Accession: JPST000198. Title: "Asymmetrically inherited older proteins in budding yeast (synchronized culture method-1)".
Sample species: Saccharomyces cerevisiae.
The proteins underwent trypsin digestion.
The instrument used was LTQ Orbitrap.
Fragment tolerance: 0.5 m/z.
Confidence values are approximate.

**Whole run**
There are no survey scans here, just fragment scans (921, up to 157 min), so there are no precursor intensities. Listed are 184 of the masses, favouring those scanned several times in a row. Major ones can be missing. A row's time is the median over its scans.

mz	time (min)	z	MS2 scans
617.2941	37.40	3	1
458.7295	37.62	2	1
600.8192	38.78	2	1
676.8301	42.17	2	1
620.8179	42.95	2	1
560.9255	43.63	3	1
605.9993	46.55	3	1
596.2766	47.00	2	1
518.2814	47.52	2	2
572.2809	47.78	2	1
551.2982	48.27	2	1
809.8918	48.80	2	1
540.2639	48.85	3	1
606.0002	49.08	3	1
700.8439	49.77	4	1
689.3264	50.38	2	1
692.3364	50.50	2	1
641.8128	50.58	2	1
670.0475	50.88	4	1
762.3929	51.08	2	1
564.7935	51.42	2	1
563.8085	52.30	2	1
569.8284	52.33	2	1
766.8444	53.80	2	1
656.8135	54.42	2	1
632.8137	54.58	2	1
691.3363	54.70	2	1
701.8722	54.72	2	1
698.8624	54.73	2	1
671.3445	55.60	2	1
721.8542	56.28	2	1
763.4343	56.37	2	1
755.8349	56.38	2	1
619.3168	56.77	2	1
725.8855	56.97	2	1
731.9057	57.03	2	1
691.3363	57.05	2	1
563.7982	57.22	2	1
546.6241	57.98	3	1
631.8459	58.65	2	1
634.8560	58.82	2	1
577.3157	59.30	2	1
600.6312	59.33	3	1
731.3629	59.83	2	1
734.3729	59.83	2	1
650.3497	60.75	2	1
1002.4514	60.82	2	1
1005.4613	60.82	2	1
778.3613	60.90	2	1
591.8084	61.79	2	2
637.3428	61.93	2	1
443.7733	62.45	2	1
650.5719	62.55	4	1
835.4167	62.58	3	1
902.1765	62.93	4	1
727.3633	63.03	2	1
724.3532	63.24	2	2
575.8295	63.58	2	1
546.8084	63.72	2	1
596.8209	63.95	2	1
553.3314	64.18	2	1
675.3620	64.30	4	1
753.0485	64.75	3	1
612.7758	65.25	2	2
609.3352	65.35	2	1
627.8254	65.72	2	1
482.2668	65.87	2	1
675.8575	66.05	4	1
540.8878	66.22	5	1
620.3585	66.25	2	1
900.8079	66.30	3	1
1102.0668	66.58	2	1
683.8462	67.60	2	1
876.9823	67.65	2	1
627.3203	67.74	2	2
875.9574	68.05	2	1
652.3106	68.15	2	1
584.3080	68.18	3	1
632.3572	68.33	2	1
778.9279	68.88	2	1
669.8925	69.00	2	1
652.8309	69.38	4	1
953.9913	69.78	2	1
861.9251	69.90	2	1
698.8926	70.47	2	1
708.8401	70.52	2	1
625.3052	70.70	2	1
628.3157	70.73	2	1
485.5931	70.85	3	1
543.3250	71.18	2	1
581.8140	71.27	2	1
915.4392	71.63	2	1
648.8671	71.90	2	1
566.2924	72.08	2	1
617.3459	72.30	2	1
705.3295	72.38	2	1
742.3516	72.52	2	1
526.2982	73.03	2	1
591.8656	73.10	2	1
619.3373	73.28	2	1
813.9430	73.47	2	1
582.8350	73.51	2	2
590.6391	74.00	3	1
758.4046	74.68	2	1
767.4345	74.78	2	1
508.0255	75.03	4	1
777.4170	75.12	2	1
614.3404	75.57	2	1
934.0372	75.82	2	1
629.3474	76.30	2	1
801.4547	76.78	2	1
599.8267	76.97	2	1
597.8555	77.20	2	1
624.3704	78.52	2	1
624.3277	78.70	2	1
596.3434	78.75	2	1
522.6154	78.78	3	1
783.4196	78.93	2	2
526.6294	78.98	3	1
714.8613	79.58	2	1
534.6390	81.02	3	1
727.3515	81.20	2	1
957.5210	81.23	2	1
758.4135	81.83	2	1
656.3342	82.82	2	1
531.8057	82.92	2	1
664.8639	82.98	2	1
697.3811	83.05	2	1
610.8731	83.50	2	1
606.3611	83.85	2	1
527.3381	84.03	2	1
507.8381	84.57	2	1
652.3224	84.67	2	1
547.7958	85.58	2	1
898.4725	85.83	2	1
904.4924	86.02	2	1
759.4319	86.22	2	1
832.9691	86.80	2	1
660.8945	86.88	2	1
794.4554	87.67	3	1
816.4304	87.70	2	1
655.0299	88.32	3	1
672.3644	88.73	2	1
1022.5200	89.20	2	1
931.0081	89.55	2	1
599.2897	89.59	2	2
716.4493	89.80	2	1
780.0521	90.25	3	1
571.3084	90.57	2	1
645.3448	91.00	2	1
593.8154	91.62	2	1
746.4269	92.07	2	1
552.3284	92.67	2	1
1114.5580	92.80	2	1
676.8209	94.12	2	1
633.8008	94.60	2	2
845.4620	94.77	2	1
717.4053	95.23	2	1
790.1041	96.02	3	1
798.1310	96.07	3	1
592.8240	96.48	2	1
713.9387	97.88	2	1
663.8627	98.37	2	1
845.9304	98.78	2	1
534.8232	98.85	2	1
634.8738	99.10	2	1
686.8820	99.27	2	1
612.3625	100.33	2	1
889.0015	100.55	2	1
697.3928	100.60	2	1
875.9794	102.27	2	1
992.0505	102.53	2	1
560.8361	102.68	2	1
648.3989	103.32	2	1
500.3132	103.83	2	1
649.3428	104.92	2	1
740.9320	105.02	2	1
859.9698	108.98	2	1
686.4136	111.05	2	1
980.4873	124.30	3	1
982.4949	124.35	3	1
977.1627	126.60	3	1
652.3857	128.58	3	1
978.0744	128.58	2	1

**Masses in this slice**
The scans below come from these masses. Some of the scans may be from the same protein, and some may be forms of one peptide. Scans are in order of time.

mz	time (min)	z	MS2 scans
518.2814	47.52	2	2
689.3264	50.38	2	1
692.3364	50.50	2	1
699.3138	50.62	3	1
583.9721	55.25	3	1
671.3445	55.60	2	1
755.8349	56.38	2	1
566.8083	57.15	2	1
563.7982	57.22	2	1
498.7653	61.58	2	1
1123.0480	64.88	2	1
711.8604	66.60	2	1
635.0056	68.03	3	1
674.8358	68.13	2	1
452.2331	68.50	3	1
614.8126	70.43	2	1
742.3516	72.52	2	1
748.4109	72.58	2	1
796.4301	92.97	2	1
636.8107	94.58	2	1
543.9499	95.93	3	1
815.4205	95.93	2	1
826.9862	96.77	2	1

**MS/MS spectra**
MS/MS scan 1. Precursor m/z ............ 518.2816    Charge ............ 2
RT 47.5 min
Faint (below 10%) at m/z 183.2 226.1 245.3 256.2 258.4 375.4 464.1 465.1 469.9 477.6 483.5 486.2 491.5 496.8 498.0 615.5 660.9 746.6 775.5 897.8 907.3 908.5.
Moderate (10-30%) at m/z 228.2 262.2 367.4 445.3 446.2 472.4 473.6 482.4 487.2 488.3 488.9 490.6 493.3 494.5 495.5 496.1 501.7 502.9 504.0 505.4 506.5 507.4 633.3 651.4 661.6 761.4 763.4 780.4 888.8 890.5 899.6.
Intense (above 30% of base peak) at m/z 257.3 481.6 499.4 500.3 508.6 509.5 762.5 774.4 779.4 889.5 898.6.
Fragment ions:
262.2,y2
505.4,y4
661.6,y5
907.3,y7
375.4,b3
774.4,b6
889.5,b7
487.2,y4-H2O
488.3,y4-NH3
746.6,a6
509.5,prec-H2O^2
775.5,b6+i
890.5,b7+i
908.5,y7+i
Candidate sequences:
#1 KFVRENDK, 0.50

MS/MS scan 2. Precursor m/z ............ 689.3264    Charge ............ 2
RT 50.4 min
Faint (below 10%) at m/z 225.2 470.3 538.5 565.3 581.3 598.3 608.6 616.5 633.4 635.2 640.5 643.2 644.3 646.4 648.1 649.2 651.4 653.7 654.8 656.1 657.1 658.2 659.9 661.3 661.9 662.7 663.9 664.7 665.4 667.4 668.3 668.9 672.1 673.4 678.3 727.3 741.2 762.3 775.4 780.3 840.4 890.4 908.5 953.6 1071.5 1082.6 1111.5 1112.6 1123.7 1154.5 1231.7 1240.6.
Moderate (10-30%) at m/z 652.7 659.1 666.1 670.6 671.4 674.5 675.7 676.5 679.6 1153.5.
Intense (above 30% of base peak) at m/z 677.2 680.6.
Fragment ions:
470.3,y3
598.3,y4
727.3,y5
840.4,y6
953.6,y7
1082.6,y8
1153.5,y9
1240.6,y10
225.2,b2
651.4,b6
780.3,b7
908.5,b8
1071.5,b9
1231.7,b10
581.3,y4-NH3
633.4,b6-H2O
762.3,b7-H2O
890.4,b8-H2O
680.6,prec-H2O^2
1154.5,y9+i
Candidate sequences:
#1 HSAELIEQYC(+57.02)K, 0.99

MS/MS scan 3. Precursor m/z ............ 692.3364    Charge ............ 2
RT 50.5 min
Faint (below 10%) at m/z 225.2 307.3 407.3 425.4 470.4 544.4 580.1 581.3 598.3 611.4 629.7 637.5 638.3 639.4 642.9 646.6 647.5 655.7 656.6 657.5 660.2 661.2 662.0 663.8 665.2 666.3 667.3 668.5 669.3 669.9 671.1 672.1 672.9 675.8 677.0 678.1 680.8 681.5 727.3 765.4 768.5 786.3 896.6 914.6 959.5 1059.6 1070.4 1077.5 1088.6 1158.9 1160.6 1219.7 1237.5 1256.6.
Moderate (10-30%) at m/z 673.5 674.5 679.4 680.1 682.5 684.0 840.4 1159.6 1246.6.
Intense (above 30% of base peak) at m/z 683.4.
Fragment ions: none
Candidate sequences: no peptide assigned

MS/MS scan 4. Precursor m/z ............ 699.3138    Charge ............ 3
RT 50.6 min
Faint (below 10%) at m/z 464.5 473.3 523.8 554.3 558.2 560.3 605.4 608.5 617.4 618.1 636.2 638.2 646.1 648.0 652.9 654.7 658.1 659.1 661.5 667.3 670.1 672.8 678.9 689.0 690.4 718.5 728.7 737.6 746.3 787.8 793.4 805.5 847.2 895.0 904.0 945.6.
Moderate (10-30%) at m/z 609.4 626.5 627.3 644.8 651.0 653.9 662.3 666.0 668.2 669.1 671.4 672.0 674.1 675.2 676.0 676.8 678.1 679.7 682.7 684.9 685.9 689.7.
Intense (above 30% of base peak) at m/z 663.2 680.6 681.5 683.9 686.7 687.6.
Fragment ions:
605.4,y5
718.5,y6
805.5,y7
676.8,y13^2
689.7,b13^2
Candidate sequences:
#1 HQYNSNNSSTGTSLDSLDR, 0.90

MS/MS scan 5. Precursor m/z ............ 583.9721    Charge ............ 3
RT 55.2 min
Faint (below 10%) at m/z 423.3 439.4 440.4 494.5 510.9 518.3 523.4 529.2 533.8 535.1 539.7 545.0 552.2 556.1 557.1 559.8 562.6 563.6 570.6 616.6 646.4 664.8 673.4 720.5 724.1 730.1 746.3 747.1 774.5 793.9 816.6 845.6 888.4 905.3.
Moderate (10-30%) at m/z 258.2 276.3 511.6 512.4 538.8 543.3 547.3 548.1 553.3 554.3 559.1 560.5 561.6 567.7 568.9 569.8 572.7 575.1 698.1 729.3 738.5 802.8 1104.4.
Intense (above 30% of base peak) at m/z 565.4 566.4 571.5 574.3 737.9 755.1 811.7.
Fragment ions:
276.3,y2
518.3,y4
646.4,y5
774.5,y6
845.6,y7
423.3,y7^2
552.2,y9^2
616.6,y10^2
698.1,y11^2
755.1,y12^2
811.7,y13^2
905.3,b7
1104.4,b9
673.4,b11^2
737.9,b12^2
888.4,b7-NH3
Candidate sequences:
#1 KINYEQEAQKLEEK, 0.99

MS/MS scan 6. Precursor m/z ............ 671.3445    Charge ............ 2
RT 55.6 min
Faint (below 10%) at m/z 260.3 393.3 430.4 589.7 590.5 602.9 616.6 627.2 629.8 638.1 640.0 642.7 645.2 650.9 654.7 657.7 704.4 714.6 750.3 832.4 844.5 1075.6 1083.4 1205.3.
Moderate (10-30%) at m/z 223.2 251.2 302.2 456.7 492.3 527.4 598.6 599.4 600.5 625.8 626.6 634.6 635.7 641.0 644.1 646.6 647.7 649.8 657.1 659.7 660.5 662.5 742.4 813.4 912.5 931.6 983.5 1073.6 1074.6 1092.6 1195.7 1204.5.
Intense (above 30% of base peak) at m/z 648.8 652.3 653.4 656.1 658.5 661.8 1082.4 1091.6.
Fragment ions:
260.3,y2
430.4,y4
600.5,y6
844.5,y8
931.6,y9
1091.6,y10
602.9,y11^2
251.2,b2
627.2,b5
742.4,b6
813.4,b7
912.5,b8
456.7,b8^2
983.5,b9
492.3,b9^2
1082.4,b10
1195.7,b11
598.6,b11^2
1073.6,y10-H2O
1074.6,y10-NH3
393.3,b3-H2O
223.2,a2
599.4,a5
662.5,prec-H2O^2
1075.6,y10-NH3+i
1083.4,b10+i
1092.6,y10+i
Candidate sequences:
#1 HIC(+57.02)SEDAVAVLK, 0.99

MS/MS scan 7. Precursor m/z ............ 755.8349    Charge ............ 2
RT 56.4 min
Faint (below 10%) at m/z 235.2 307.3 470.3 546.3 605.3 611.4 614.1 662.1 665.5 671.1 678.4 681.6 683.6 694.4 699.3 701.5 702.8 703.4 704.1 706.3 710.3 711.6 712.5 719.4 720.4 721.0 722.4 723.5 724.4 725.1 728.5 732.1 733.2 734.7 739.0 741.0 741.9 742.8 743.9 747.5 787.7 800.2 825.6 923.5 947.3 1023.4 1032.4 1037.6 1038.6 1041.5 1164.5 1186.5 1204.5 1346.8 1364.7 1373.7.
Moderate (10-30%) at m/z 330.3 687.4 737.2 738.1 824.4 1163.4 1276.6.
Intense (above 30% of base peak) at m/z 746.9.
Fragment ions:
470.3,y3
699.3,y5
947.3,y7
1163.4,y9
1276.6,y10
1373.7,y11
687.4,y11^2
235.2,b2
1041.5,b9
330.3,b3-H2O
546.3,b5-H2O
1023.4,b9-H2O
746.9,prec-H2O^2
1164.5,y9+i
Candidate sequences:
#1 HPLSEFTNDYC(+57.02)K, 0.99

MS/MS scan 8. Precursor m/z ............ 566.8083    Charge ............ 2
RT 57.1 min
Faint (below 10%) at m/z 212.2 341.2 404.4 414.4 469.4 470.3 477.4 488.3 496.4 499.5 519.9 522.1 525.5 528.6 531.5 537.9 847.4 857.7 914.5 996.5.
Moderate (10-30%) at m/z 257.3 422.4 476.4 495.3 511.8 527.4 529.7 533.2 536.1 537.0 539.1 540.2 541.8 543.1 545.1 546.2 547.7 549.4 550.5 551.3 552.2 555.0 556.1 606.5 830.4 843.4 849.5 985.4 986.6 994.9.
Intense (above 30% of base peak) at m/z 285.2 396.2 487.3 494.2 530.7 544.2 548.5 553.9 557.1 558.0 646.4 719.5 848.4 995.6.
Fragment ions:
396.2,y3
606.5,y5
719.5,y6
848.4,y7
995.6,y8
285.2,b2
527.4,b4
558.0,prec-H2O^2
528.6,b4+i
849.5,y7+i
996.5,y8+i
Candidate sequences:
#1 HFEILPNEK(+6.02), 0.98

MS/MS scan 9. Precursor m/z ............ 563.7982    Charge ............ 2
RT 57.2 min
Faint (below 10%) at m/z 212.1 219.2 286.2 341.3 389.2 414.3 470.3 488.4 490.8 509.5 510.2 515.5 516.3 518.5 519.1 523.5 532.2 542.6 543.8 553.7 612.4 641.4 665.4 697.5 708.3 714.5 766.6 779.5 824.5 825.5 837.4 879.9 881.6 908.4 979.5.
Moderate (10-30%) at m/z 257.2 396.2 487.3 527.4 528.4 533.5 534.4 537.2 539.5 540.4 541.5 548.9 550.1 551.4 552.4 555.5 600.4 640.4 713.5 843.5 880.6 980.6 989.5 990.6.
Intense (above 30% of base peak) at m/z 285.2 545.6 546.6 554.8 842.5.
Against scan 8, the neutral mass is about 6.02 Da lighter. The peaks in common include that scan's b2 and b4. Moved by the same mass: scan 8's y5 to 600.4, y6 to 713.5, y7 to 842.5, y8 to 989.5.
Fragment ions:
487.3,y4
600.4,y5
713.5,y6
842.5,y7
989.5,y8
285.2,b2
414.3,b3
527.4,b4
640.4,b5
980.6,b8
470.3,y4-NH3
396.2,b3-H2O
257.2,a2
612.4,a5
554.8,prec-H2O^2
488.4,y4+i
528.4,b4+i
641.4,b5+i
714.5,y6+i
843.5,y7+i
990.6,y8+i
Candidate sequences:
#1 HFEILPNEK, 0.99

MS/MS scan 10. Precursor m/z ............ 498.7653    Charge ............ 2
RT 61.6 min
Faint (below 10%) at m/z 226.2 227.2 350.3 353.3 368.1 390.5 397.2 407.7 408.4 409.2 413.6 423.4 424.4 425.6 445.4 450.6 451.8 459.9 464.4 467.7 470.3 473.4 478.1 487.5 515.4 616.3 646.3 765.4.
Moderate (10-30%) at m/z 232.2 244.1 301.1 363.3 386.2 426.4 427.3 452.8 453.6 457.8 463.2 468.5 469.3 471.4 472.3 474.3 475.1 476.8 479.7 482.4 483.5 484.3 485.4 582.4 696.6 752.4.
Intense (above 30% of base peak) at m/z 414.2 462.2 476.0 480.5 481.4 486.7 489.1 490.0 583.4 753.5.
Fragment ions:
482.4,y4
583.4,y5
696.6,y6
753.5,y7
244.1,b2
301.1,b3
414.2,b4
515.4,b5
226.2,b2-H2O
397.2,b4-NH3
Candidate sequences:
#1 DQGITLMGR(+6.02), 0.95

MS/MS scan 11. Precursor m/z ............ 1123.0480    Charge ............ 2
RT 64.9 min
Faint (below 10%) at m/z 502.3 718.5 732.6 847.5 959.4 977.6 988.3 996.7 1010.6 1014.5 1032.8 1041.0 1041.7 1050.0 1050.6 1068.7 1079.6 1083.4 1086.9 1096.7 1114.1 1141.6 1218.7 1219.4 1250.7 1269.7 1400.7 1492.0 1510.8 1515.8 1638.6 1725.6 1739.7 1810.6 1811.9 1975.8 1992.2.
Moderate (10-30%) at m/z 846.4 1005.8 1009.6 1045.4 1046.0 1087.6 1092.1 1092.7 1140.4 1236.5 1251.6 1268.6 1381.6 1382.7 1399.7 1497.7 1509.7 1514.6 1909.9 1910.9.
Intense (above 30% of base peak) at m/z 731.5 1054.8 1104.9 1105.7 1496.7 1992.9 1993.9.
Fragment ions:
502.3,y5
731.5,y7
1009.6,y9
1140.4,y10
1268.6,y11
1381.6,y12
1509.7,y13
1638.6,y14
1739.7,y15
1810.6,y16
1909.9,y17
1054.8,y19^2
977.6,b9
1105.7,b10
1236.5,b11
1399.7,b12
1514.6,b13
1014.5,b18^2
1050.0,b19^2
1250.7,y11-H2O
1251.6,y11-NH3
1045.4,y19-H2O^2
718.5,b7-H2O
959.4,b9-H2O
1087.6,b10-H2O
1218.7,b11-H2O
1496.7,b13-H2O
1725.6,b15-H2O
846.4,y8 or b8-H2O
1114.1,prec-H2O^2
732.6,y7+i
1010.6,y9+i
1269.7,y11+i
1400.7,b12+i
1510.8,y13+i
1910.9,y17+i
Candidate sequences:
#1 HPTVATEQLQMYDTQGNLAK, 0.99

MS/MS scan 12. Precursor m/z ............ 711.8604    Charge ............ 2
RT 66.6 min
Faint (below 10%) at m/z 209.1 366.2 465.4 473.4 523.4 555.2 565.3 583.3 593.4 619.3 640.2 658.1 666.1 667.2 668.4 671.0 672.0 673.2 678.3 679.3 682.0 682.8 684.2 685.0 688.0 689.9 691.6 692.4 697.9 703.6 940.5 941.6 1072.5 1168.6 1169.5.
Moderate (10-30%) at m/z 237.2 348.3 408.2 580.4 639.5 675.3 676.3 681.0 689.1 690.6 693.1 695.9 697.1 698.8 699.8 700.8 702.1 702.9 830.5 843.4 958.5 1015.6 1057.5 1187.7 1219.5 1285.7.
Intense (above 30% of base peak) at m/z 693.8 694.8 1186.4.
Fragment ions:
830.5,y8
958.5,y9
1057.5,y10
1186.4,y11
1285.7,y12
237.2,b2
366.2,b3
465.4,b4
593.4,b5
940.5,y9-H2O
1168.6,y11-H2O
348.3,b3-H2O
209.1,a2
565.3,a5
678.3,a6
Candidate sequences:
#1 HVEVQLMGDGFGK(+6.02), 0.85

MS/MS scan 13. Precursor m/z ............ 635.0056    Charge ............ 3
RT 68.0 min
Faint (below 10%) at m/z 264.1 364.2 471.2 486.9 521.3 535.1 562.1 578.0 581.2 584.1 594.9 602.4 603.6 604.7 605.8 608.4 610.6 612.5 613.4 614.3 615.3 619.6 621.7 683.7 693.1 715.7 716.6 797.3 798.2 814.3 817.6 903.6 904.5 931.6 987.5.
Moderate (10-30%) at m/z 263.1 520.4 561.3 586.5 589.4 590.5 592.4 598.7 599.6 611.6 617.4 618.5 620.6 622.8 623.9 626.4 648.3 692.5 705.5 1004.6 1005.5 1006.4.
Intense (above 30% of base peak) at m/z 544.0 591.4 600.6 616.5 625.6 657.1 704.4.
Fragment ions:
520.4,y4
591.4,y5
704.4,y6
817.6,y7
931.6,y8
594.9,y10^2
602.4,b5
486.9,b8^2
544.0,b9^2
600.6,b10^2
657.1,b11^2
692.5,b12^2
521.3,y4+i
592.4,y5+i
705.5,y6+i
Candidate sequences:
#1 HLHTIIEQNILADETR, 0.99

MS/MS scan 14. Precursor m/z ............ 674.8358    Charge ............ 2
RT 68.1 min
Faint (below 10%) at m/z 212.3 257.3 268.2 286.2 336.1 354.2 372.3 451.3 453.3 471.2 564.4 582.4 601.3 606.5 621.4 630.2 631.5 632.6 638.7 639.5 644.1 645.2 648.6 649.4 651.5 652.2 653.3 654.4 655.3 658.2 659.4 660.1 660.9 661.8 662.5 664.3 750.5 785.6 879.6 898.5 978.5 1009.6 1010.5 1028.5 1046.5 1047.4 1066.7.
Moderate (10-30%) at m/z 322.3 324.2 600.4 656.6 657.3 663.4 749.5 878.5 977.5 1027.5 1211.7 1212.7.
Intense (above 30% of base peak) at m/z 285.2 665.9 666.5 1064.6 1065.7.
Fragment ions:
322.3,y2
451.3,y3
564.4,y4
749.5,y6
878.5,y7
977.5,y8
1064.6,y9
1211.7,y10
606.5,y10^2
285.2,b2
372.3,b3
471.2,b4
600.4,b5
657.3,b6
898.5,b8
1027.5,b9
1046.5,y9-H2O
354.2,b3-H2O
453.3,b4-H2O
582.4,b5-H2O
1009.6,b9-H2O
1010.5,b9-NH3
257.3,a2
665.9,prec-H2O^2
601.3,b5+i
658.2,b6+i
750.5,y6+i
879.6,y7+i
978.5,y8+i
1028.5,b9+i
1047.4,y9-H2O+i
1065.7,y9+i
1212.7,y10+i
Candidate sequences:
#1 HFSVEGQLEFR, 0.99

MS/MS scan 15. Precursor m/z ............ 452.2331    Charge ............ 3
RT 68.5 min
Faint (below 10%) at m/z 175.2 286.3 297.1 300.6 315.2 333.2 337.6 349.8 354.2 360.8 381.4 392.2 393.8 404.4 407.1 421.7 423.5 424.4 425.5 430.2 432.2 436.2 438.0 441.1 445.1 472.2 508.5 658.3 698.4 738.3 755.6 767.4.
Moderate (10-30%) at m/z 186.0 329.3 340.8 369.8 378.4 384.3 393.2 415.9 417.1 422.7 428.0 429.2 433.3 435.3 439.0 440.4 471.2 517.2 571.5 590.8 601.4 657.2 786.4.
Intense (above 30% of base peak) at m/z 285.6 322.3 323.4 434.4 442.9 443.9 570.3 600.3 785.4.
Compared with scan 14, this peptide measures about 6.02 Da heavier. The peaks in common include that scan's b4, b5 and b6. Moved by the same mass: that scan's y4 to 570.3.
Fragment ions:
570.3,y4
698.4,y5
349.8,y5^2
378.4,y6^2
442.9,y7^2
471.2,b4
600.3,b5
300.6,b5^2
657.2,b6
329.3,b6^2
785.4,b7
393.2,b7^2
340.8,y5-H2O^2
354.2,b3-H2O
767.4,b7-H2O
384.3,b7-H2O^2
472.2,b4+i
571.5,y4+i
601.4,b5+i
658.3,b6+i
786.4,b7+i
Candidate sequences:
#1 HFSVEGQLEFR(+6.02), 0.98

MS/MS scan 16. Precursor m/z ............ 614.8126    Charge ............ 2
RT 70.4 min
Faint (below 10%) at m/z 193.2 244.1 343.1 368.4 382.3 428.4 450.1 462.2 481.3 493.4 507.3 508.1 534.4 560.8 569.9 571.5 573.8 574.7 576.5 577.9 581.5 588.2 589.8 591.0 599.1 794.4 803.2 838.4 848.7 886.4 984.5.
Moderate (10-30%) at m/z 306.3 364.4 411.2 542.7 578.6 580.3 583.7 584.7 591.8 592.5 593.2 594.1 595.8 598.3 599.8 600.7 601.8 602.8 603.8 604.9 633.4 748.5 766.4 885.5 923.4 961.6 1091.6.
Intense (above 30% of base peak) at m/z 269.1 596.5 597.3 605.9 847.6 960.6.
Fragment ions:
306.3,y2
534.4,y4
633.4,y5
748.5,y6
847.6,y7
960.6,y8
1091.6,y9
269.1,b2
382.3,b3
481.3,b4
596.5,b5
794.4,b7
923.4,b8
605.9,prec-H2O^2
848.7,y7+i
961.6,y8+i
Candidate sequences:
#1 HMLVDVVEMR, 0.99

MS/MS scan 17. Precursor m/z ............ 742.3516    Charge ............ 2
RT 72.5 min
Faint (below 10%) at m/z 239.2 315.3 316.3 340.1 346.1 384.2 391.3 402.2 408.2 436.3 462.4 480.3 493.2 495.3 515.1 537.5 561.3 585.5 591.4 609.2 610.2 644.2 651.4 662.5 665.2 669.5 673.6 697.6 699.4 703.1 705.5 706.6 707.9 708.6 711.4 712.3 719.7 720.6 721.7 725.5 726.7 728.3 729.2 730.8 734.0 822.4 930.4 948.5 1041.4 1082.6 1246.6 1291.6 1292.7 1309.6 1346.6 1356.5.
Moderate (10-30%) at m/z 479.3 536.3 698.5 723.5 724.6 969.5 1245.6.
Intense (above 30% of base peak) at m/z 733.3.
Fragment ions:
536.3,y4
822.4,y7
969.5,y8
1082.6,y9
1245.6,y10
1346.6,y11
239.2,b2
402.2,b3
515.1,b4
662.5,b5
948.5,b8
1309.6,b11
384.2,b3-H2O
930.4,b8-H2O
1291.6,b11-H2O
733.3,prec-H2O^2
1246.6,y10+i
Candidate sequences:
#1 HTYLFNGDFVDR, 0.99

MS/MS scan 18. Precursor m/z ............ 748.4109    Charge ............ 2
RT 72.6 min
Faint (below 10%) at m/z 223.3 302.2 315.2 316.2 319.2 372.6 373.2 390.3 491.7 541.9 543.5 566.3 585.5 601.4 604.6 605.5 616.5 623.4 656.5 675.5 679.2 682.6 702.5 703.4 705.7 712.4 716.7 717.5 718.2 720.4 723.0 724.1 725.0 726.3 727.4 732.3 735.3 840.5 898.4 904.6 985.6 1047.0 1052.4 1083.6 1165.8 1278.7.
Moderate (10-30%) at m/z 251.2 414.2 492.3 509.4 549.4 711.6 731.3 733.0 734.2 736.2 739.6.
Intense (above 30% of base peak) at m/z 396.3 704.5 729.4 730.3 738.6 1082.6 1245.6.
Fragment ions:
656.5,y6
985.6,y9
1082.6,y10
541.9,y10^2
1245.6,y11
623.4,y11^2
251.2,b2
414.2,b3
711.6,b6
840.5,b7
1052.4,b9
1165.8,b10
1278.7,b11
396.3,b3-H2O
223.3,a2
1083.6,y10+i
Candidate sequences:
#1 HLYPSIEPDIIAK, 0.99

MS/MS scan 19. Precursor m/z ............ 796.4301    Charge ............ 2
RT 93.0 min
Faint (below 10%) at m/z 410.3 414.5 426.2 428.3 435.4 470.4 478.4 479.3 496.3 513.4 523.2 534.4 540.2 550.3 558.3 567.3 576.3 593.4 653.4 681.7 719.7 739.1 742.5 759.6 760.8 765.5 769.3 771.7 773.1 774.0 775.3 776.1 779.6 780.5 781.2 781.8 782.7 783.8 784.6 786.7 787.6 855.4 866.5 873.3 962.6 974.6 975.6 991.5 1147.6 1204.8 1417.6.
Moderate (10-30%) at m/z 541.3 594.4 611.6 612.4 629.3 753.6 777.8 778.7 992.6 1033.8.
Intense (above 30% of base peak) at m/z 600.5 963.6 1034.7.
Fragment ions:
866.5,y7
963.6,y8
1034.7,y9
1204.8,y11
653.4,y12^2
739.1,y14^2
558.3,b6
629.3,b7
428.3,b5-NH3
540.2,b6-H2O
541.3,b6-NH3
612.4,b7-NH3
855.4,b9-H2O
Candidate sequences:
#1 DNGTGIAPFLPNTIR(+6.02), 0.99

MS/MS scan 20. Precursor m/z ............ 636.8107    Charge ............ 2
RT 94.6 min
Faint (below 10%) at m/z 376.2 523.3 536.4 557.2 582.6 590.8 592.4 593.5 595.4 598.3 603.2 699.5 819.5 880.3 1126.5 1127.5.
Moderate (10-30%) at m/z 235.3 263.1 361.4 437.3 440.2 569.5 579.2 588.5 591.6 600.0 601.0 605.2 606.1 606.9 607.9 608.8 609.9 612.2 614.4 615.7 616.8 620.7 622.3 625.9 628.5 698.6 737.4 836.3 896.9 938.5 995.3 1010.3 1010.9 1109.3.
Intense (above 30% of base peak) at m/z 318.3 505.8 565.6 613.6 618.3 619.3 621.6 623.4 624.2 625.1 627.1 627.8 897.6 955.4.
Fragment ions:
437.3,y4
623.4,y5
737.4,y6
897.6,y7
1010.3,y8
505.8,y8^2
263.1,b2
376.2,b3
536.4,b4
836.3,b6
880.3,y7-NH3
819.5,b6-NH3
235.3,a2
627.8,prec-H2O^2
Candidate sequences:
#1 DFIC(+57.02)NWLGNK(+6.02), 0.99

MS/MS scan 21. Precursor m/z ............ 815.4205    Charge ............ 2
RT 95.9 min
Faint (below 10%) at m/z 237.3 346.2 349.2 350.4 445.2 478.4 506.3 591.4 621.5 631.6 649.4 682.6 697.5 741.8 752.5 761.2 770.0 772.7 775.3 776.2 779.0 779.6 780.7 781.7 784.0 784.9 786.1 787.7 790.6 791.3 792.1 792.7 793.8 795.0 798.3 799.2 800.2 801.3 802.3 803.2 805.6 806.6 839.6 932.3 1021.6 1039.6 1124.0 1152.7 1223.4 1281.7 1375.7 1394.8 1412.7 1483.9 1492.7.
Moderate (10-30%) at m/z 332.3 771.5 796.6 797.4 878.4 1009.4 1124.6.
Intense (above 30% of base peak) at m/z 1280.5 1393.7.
Fragment ions:
349.2,y3
591.4,y5
791.3,y7
878.4,y8
1009.4,y9
1124.6,y10
1280.5,y12
1393.7,y13
697.5,y13^2
1492.7,y14
237.3,b2
350.4,b3
506.3,b5
621.5,b6
752.5,b7
839.6,b8
1039.6,b10
1152.7,b11
1412.7,b13
1483.9,b14
1375.7,y13-H2O
332.3,b3-H2O
1021.6,b10-H2O
Candidate sequences:
#1 HVIGVDMSSIIEMAK, 0.99

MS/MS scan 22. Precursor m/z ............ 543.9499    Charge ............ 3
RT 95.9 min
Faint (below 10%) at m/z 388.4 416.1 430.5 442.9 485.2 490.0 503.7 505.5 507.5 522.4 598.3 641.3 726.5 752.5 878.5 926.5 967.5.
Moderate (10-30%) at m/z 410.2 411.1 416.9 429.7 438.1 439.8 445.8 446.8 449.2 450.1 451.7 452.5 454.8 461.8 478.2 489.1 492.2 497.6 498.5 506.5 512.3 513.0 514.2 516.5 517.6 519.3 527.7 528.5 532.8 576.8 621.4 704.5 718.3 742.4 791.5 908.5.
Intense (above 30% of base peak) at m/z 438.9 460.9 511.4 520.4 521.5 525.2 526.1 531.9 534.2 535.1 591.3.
Same neutral mass as scan 21, at another charge and at about the same time. The peaks in common include scan 21's b5, b6, b7, y5, y7 and y8.
Fragment ions:
478.2,y4
591.3,y5
704.5,y6
791.5,y7
878.5,y8
505.5,y9^2
506.5,b5
621.4,b6
752.5,b7
926.5,b9
520.4,b10^2
576.8,b11^2
742.4,b14^2
511.4,b10-H2O^2
Candidate sequences:
#1 HVIGVDMSSIIEMAK, 0.99

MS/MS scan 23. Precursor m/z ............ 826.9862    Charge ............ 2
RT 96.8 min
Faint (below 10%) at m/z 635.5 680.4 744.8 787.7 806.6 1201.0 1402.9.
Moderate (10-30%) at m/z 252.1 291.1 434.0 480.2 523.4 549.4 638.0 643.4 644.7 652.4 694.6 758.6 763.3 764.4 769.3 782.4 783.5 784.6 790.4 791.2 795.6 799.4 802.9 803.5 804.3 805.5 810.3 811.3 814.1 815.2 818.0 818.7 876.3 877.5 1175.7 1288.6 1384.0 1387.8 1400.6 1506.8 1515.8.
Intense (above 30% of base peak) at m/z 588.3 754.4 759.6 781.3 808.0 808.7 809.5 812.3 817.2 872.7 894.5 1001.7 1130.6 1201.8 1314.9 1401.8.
Fragment ions:
549.4,y5
759.6,y7
872.7,y8
1001.7,y9
1130.6,y10
1201.8,y11
1314.9,y12
1401.8,y13
1515.8,y14
758.6,y14^2
252.1,b2
652.4,b6
781.3,b7
894.5,b8
1175.7,b11
588.3,b11^2
1387.8,b13
694.6,b13^2
764.4,b7-NH3
877.5,b8-NH3
782.4,b7+i
1402.9,y13+i
Candidate sequences:
#1 HNSIAEEIPIAIVLK(+6.02), 0.99

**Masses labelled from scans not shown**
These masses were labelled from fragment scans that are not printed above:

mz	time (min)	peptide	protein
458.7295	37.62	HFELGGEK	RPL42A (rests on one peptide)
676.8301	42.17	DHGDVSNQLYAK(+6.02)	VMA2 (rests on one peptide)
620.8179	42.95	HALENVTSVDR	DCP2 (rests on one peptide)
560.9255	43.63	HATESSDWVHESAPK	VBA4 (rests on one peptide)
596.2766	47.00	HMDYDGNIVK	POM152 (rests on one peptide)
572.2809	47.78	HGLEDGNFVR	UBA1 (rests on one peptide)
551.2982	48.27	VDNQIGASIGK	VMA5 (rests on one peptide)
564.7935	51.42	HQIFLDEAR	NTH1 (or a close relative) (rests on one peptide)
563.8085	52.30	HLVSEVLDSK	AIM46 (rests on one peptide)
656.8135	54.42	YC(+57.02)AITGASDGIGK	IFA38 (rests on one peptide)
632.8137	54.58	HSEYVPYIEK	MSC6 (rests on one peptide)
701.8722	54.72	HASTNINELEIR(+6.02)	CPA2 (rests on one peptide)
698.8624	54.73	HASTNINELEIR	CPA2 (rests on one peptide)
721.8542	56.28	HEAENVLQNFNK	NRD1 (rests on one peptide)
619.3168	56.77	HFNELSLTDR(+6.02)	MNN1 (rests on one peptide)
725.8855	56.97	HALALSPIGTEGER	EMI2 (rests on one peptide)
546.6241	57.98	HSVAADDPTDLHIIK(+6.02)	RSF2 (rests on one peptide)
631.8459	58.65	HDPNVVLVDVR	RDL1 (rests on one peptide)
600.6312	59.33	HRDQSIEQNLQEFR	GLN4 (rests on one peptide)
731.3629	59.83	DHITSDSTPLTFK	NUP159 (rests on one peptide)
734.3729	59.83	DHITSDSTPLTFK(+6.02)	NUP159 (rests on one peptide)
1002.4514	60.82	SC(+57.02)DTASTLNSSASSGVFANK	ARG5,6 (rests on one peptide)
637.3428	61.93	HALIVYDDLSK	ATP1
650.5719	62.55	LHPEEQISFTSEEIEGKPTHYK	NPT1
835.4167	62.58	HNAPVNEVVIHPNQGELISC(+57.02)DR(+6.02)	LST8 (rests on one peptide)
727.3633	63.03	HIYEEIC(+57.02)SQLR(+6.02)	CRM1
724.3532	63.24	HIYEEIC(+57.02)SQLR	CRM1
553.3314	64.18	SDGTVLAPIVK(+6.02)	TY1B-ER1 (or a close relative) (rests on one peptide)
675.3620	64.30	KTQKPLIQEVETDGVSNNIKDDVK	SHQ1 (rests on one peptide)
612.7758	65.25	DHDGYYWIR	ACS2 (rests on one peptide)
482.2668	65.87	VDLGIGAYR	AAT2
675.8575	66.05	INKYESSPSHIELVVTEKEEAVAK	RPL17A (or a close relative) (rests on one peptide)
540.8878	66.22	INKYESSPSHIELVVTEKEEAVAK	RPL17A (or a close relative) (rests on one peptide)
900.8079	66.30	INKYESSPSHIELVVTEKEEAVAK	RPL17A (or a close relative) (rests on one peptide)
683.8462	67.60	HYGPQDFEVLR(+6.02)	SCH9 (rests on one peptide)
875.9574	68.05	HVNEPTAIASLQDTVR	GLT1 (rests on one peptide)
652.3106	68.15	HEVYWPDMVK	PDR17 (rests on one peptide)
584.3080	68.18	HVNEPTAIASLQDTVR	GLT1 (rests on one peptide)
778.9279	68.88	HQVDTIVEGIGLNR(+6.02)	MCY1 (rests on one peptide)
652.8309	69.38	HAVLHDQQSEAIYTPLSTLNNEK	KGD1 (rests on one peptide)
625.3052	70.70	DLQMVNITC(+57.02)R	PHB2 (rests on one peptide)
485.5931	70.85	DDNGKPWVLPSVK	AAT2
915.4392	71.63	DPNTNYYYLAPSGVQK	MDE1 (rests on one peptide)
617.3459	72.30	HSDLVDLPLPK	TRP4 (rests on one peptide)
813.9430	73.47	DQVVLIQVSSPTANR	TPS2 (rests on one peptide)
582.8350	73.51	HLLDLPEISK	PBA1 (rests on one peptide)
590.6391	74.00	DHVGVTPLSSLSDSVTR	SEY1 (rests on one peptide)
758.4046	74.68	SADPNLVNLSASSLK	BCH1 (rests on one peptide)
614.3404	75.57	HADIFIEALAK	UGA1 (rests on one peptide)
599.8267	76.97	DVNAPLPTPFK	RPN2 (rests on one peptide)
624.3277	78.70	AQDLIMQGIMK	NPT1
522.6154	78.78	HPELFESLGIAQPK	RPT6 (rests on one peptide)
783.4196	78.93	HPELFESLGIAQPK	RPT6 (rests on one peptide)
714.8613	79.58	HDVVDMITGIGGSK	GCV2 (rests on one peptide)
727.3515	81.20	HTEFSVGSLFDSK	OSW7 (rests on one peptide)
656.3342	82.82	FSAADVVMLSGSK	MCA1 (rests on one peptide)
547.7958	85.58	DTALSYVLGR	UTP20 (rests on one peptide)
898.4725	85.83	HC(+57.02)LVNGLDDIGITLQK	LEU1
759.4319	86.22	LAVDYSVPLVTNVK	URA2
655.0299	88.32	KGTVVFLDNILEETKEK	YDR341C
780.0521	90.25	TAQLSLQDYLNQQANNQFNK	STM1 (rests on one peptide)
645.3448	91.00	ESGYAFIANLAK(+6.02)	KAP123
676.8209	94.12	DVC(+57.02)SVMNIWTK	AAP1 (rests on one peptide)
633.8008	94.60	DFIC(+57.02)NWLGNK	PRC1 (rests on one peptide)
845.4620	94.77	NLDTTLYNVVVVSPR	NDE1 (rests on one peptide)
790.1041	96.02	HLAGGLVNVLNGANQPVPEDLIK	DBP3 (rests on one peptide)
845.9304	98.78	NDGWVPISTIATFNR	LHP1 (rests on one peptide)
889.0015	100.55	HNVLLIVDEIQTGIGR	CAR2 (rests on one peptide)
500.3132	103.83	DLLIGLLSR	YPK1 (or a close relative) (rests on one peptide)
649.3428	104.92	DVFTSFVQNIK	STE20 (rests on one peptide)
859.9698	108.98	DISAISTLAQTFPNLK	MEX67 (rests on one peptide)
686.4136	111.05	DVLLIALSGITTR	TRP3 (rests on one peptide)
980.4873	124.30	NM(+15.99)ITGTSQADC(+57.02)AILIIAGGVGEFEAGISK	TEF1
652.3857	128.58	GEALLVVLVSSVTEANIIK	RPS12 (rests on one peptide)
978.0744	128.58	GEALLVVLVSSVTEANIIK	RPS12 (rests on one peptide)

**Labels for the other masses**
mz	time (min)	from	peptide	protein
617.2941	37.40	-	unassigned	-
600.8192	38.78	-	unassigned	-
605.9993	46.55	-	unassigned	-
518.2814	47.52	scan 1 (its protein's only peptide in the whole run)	KFVRENDK (only a guess)	TOP1, if the peptide is right (rests on one peptide)
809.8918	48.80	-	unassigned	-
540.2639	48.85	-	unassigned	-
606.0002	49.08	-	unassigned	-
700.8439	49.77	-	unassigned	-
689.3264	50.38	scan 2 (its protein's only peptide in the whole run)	HSAELIEQYC(+57.02)K	GPM2 (rests on one peptide)
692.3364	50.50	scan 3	unassigned	-
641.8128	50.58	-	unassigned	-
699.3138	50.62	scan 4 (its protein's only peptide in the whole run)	HQYNSNNSSTGTSLDSLDR	LDB17 (rests on one peptide)
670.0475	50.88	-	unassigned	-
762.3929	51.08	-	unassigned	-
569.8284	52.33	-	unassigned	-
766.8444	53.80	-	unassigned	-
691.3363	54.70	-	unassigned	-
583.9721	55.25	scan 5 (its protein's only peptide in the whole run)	KINYEQEAQKLEEK	RSC8 (rests on one peptide)
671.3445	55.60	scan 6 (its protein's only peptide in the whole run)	HIC(+57.02)SEDAVAVLK	CTM1 (rests on one peptide)
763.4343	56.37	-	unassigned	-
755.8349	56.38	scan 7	HPLSEFTNDYC(+57.02)K	MDN1
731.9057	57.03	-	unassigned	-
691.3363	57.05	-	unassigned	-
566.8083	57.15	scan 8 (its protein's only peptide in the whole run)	HFEILPNEK(+6.02)	YDR061W (rests on one peptide)
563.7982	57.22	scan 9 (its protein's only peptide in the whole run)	HFEILPNEK	YDR061W (rests on one peptide)
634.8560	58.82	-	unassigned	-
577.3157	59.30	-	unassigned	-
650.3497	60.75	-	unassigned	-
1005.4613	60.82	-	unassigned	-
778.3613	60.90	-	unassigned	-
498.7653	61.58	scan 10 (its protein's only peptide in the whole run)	DQGITLMGR(+6.02)	SSH1 (rests on one peptide)
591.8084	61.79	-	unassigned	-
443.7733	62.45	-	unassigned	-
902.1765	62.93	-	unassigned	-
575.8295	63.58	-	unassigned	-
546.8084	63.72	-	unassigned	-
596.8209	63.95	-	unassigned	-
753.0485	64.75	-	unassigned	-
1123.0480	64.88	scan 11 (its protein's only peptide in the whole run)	HPTVATEQLQMYDTQGNLAK	RAT1 (rests on one peptide)
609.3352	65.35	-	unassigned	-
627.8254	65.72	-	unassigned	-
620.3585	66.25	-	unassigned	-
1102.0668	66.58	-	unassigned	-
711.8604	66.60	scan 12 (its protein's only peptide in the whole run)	HVEVQLMGDGFGK(+6.02)	DUR1,2 (rests on one peptide)
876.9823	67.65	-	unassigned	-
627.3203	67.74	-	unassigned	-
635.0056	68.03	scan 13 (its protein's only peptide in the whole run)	HLHTIIEQNILADETR	PTC1 (rests on one peptide)
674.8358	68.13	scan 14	HFSVEGQLEFR	HSC82 (or a close relative)
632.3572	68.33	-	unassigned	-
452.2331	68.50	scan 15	HFSVEGQLEFR(+6.02)	HSC82 (or a close relative)
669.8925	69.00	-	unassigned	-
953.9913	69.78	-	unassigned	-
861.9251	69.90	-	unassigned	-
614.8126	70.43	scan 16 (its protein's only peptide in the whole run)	HMLVDVVEMR	TFC4 (rests on one peptide)
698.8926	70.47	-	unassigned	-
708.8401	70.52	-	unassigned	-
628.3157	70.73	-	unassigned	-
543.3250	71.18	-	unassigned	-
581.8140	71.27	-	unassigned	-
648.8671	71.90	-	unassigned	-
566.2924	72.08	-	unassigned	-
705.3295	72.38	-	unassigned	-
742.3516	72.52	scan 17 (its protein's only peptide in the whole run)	HTYLFNGDFVDR	PPT1 (rests on one peptide)
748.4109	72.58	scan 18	HLYPSIEPDIIAK	MDN1
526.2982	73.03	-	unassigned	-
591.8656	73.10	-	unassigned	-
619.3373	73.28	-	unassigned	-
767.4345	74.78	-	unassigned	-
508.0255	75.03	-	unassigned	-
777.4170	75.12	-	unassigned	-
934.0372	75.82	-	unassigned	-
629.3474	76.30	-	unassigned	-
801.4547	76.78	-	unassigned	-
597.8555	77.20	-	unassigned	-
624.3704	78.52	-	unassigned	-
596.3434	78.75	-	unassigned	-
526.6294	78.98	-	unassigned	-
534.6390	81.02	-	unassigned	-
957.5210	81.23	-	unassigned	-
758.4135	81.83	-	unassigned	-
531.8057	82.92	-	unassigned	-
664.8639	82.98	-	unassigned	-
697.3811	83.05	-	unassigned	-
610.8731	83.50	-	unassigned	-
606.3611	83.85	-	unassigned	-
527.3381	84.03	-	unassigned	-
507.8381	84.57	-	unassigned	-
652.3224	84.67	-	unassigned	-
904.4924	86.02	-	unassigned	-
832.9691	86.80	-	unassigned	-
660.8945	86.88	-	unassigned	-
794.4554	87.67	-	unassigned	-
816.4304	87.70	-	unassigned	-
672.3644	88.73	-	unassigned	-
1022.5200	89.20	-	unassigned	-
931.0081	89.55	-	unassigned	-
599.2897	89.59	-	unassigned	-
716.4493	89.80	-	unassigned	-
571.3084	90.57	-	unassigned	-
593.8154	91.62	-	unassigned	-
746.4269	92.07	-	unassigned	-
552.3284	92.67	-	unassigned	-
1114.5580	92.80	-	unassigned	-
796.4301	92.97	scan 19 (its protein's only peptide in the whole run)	DNGTGIAPFLPNTIR(+6.02)	LOA1 (rests on one peptide)
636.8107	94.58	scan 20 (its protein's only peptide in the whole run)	DFIC(+57.02)NWLGNK(+6.02)	PRC1 (rests on one peptide)
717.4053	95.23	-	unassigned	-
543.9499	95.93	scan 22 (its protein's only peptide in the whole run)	HVIGVDMSSIIEMAK	HMT1 (rests on one peptide)
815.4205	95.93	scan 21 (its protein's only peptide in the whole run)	HVIGVDMSSIIEMAK	HMT1 (rests on one peptide)
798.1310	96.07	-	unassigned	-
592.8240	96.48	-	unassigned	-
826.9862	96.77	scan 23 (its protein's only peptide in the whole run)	HNSIAEEIPIAIVLK(+6.02)	RET1 (rests on one peptide)
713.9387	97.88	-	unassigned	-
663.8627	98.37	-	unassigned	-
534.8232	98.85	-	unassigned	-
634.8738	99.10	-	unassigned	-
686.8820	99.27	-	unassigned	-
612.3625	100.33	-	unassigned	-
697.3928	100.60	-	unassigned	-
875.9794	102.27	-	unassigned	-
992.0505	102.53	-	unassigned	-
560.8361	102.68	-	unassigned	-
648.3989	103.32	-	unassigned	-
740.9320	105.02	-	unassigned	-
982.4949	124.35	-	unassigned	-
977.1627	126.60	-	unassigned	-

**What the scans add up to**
- Scans 7 and 18: 2 peptides of Midasin (MDN1, Q12019). These scans cover residues 1898-1910 and 3758-3769 of its 4910 residues.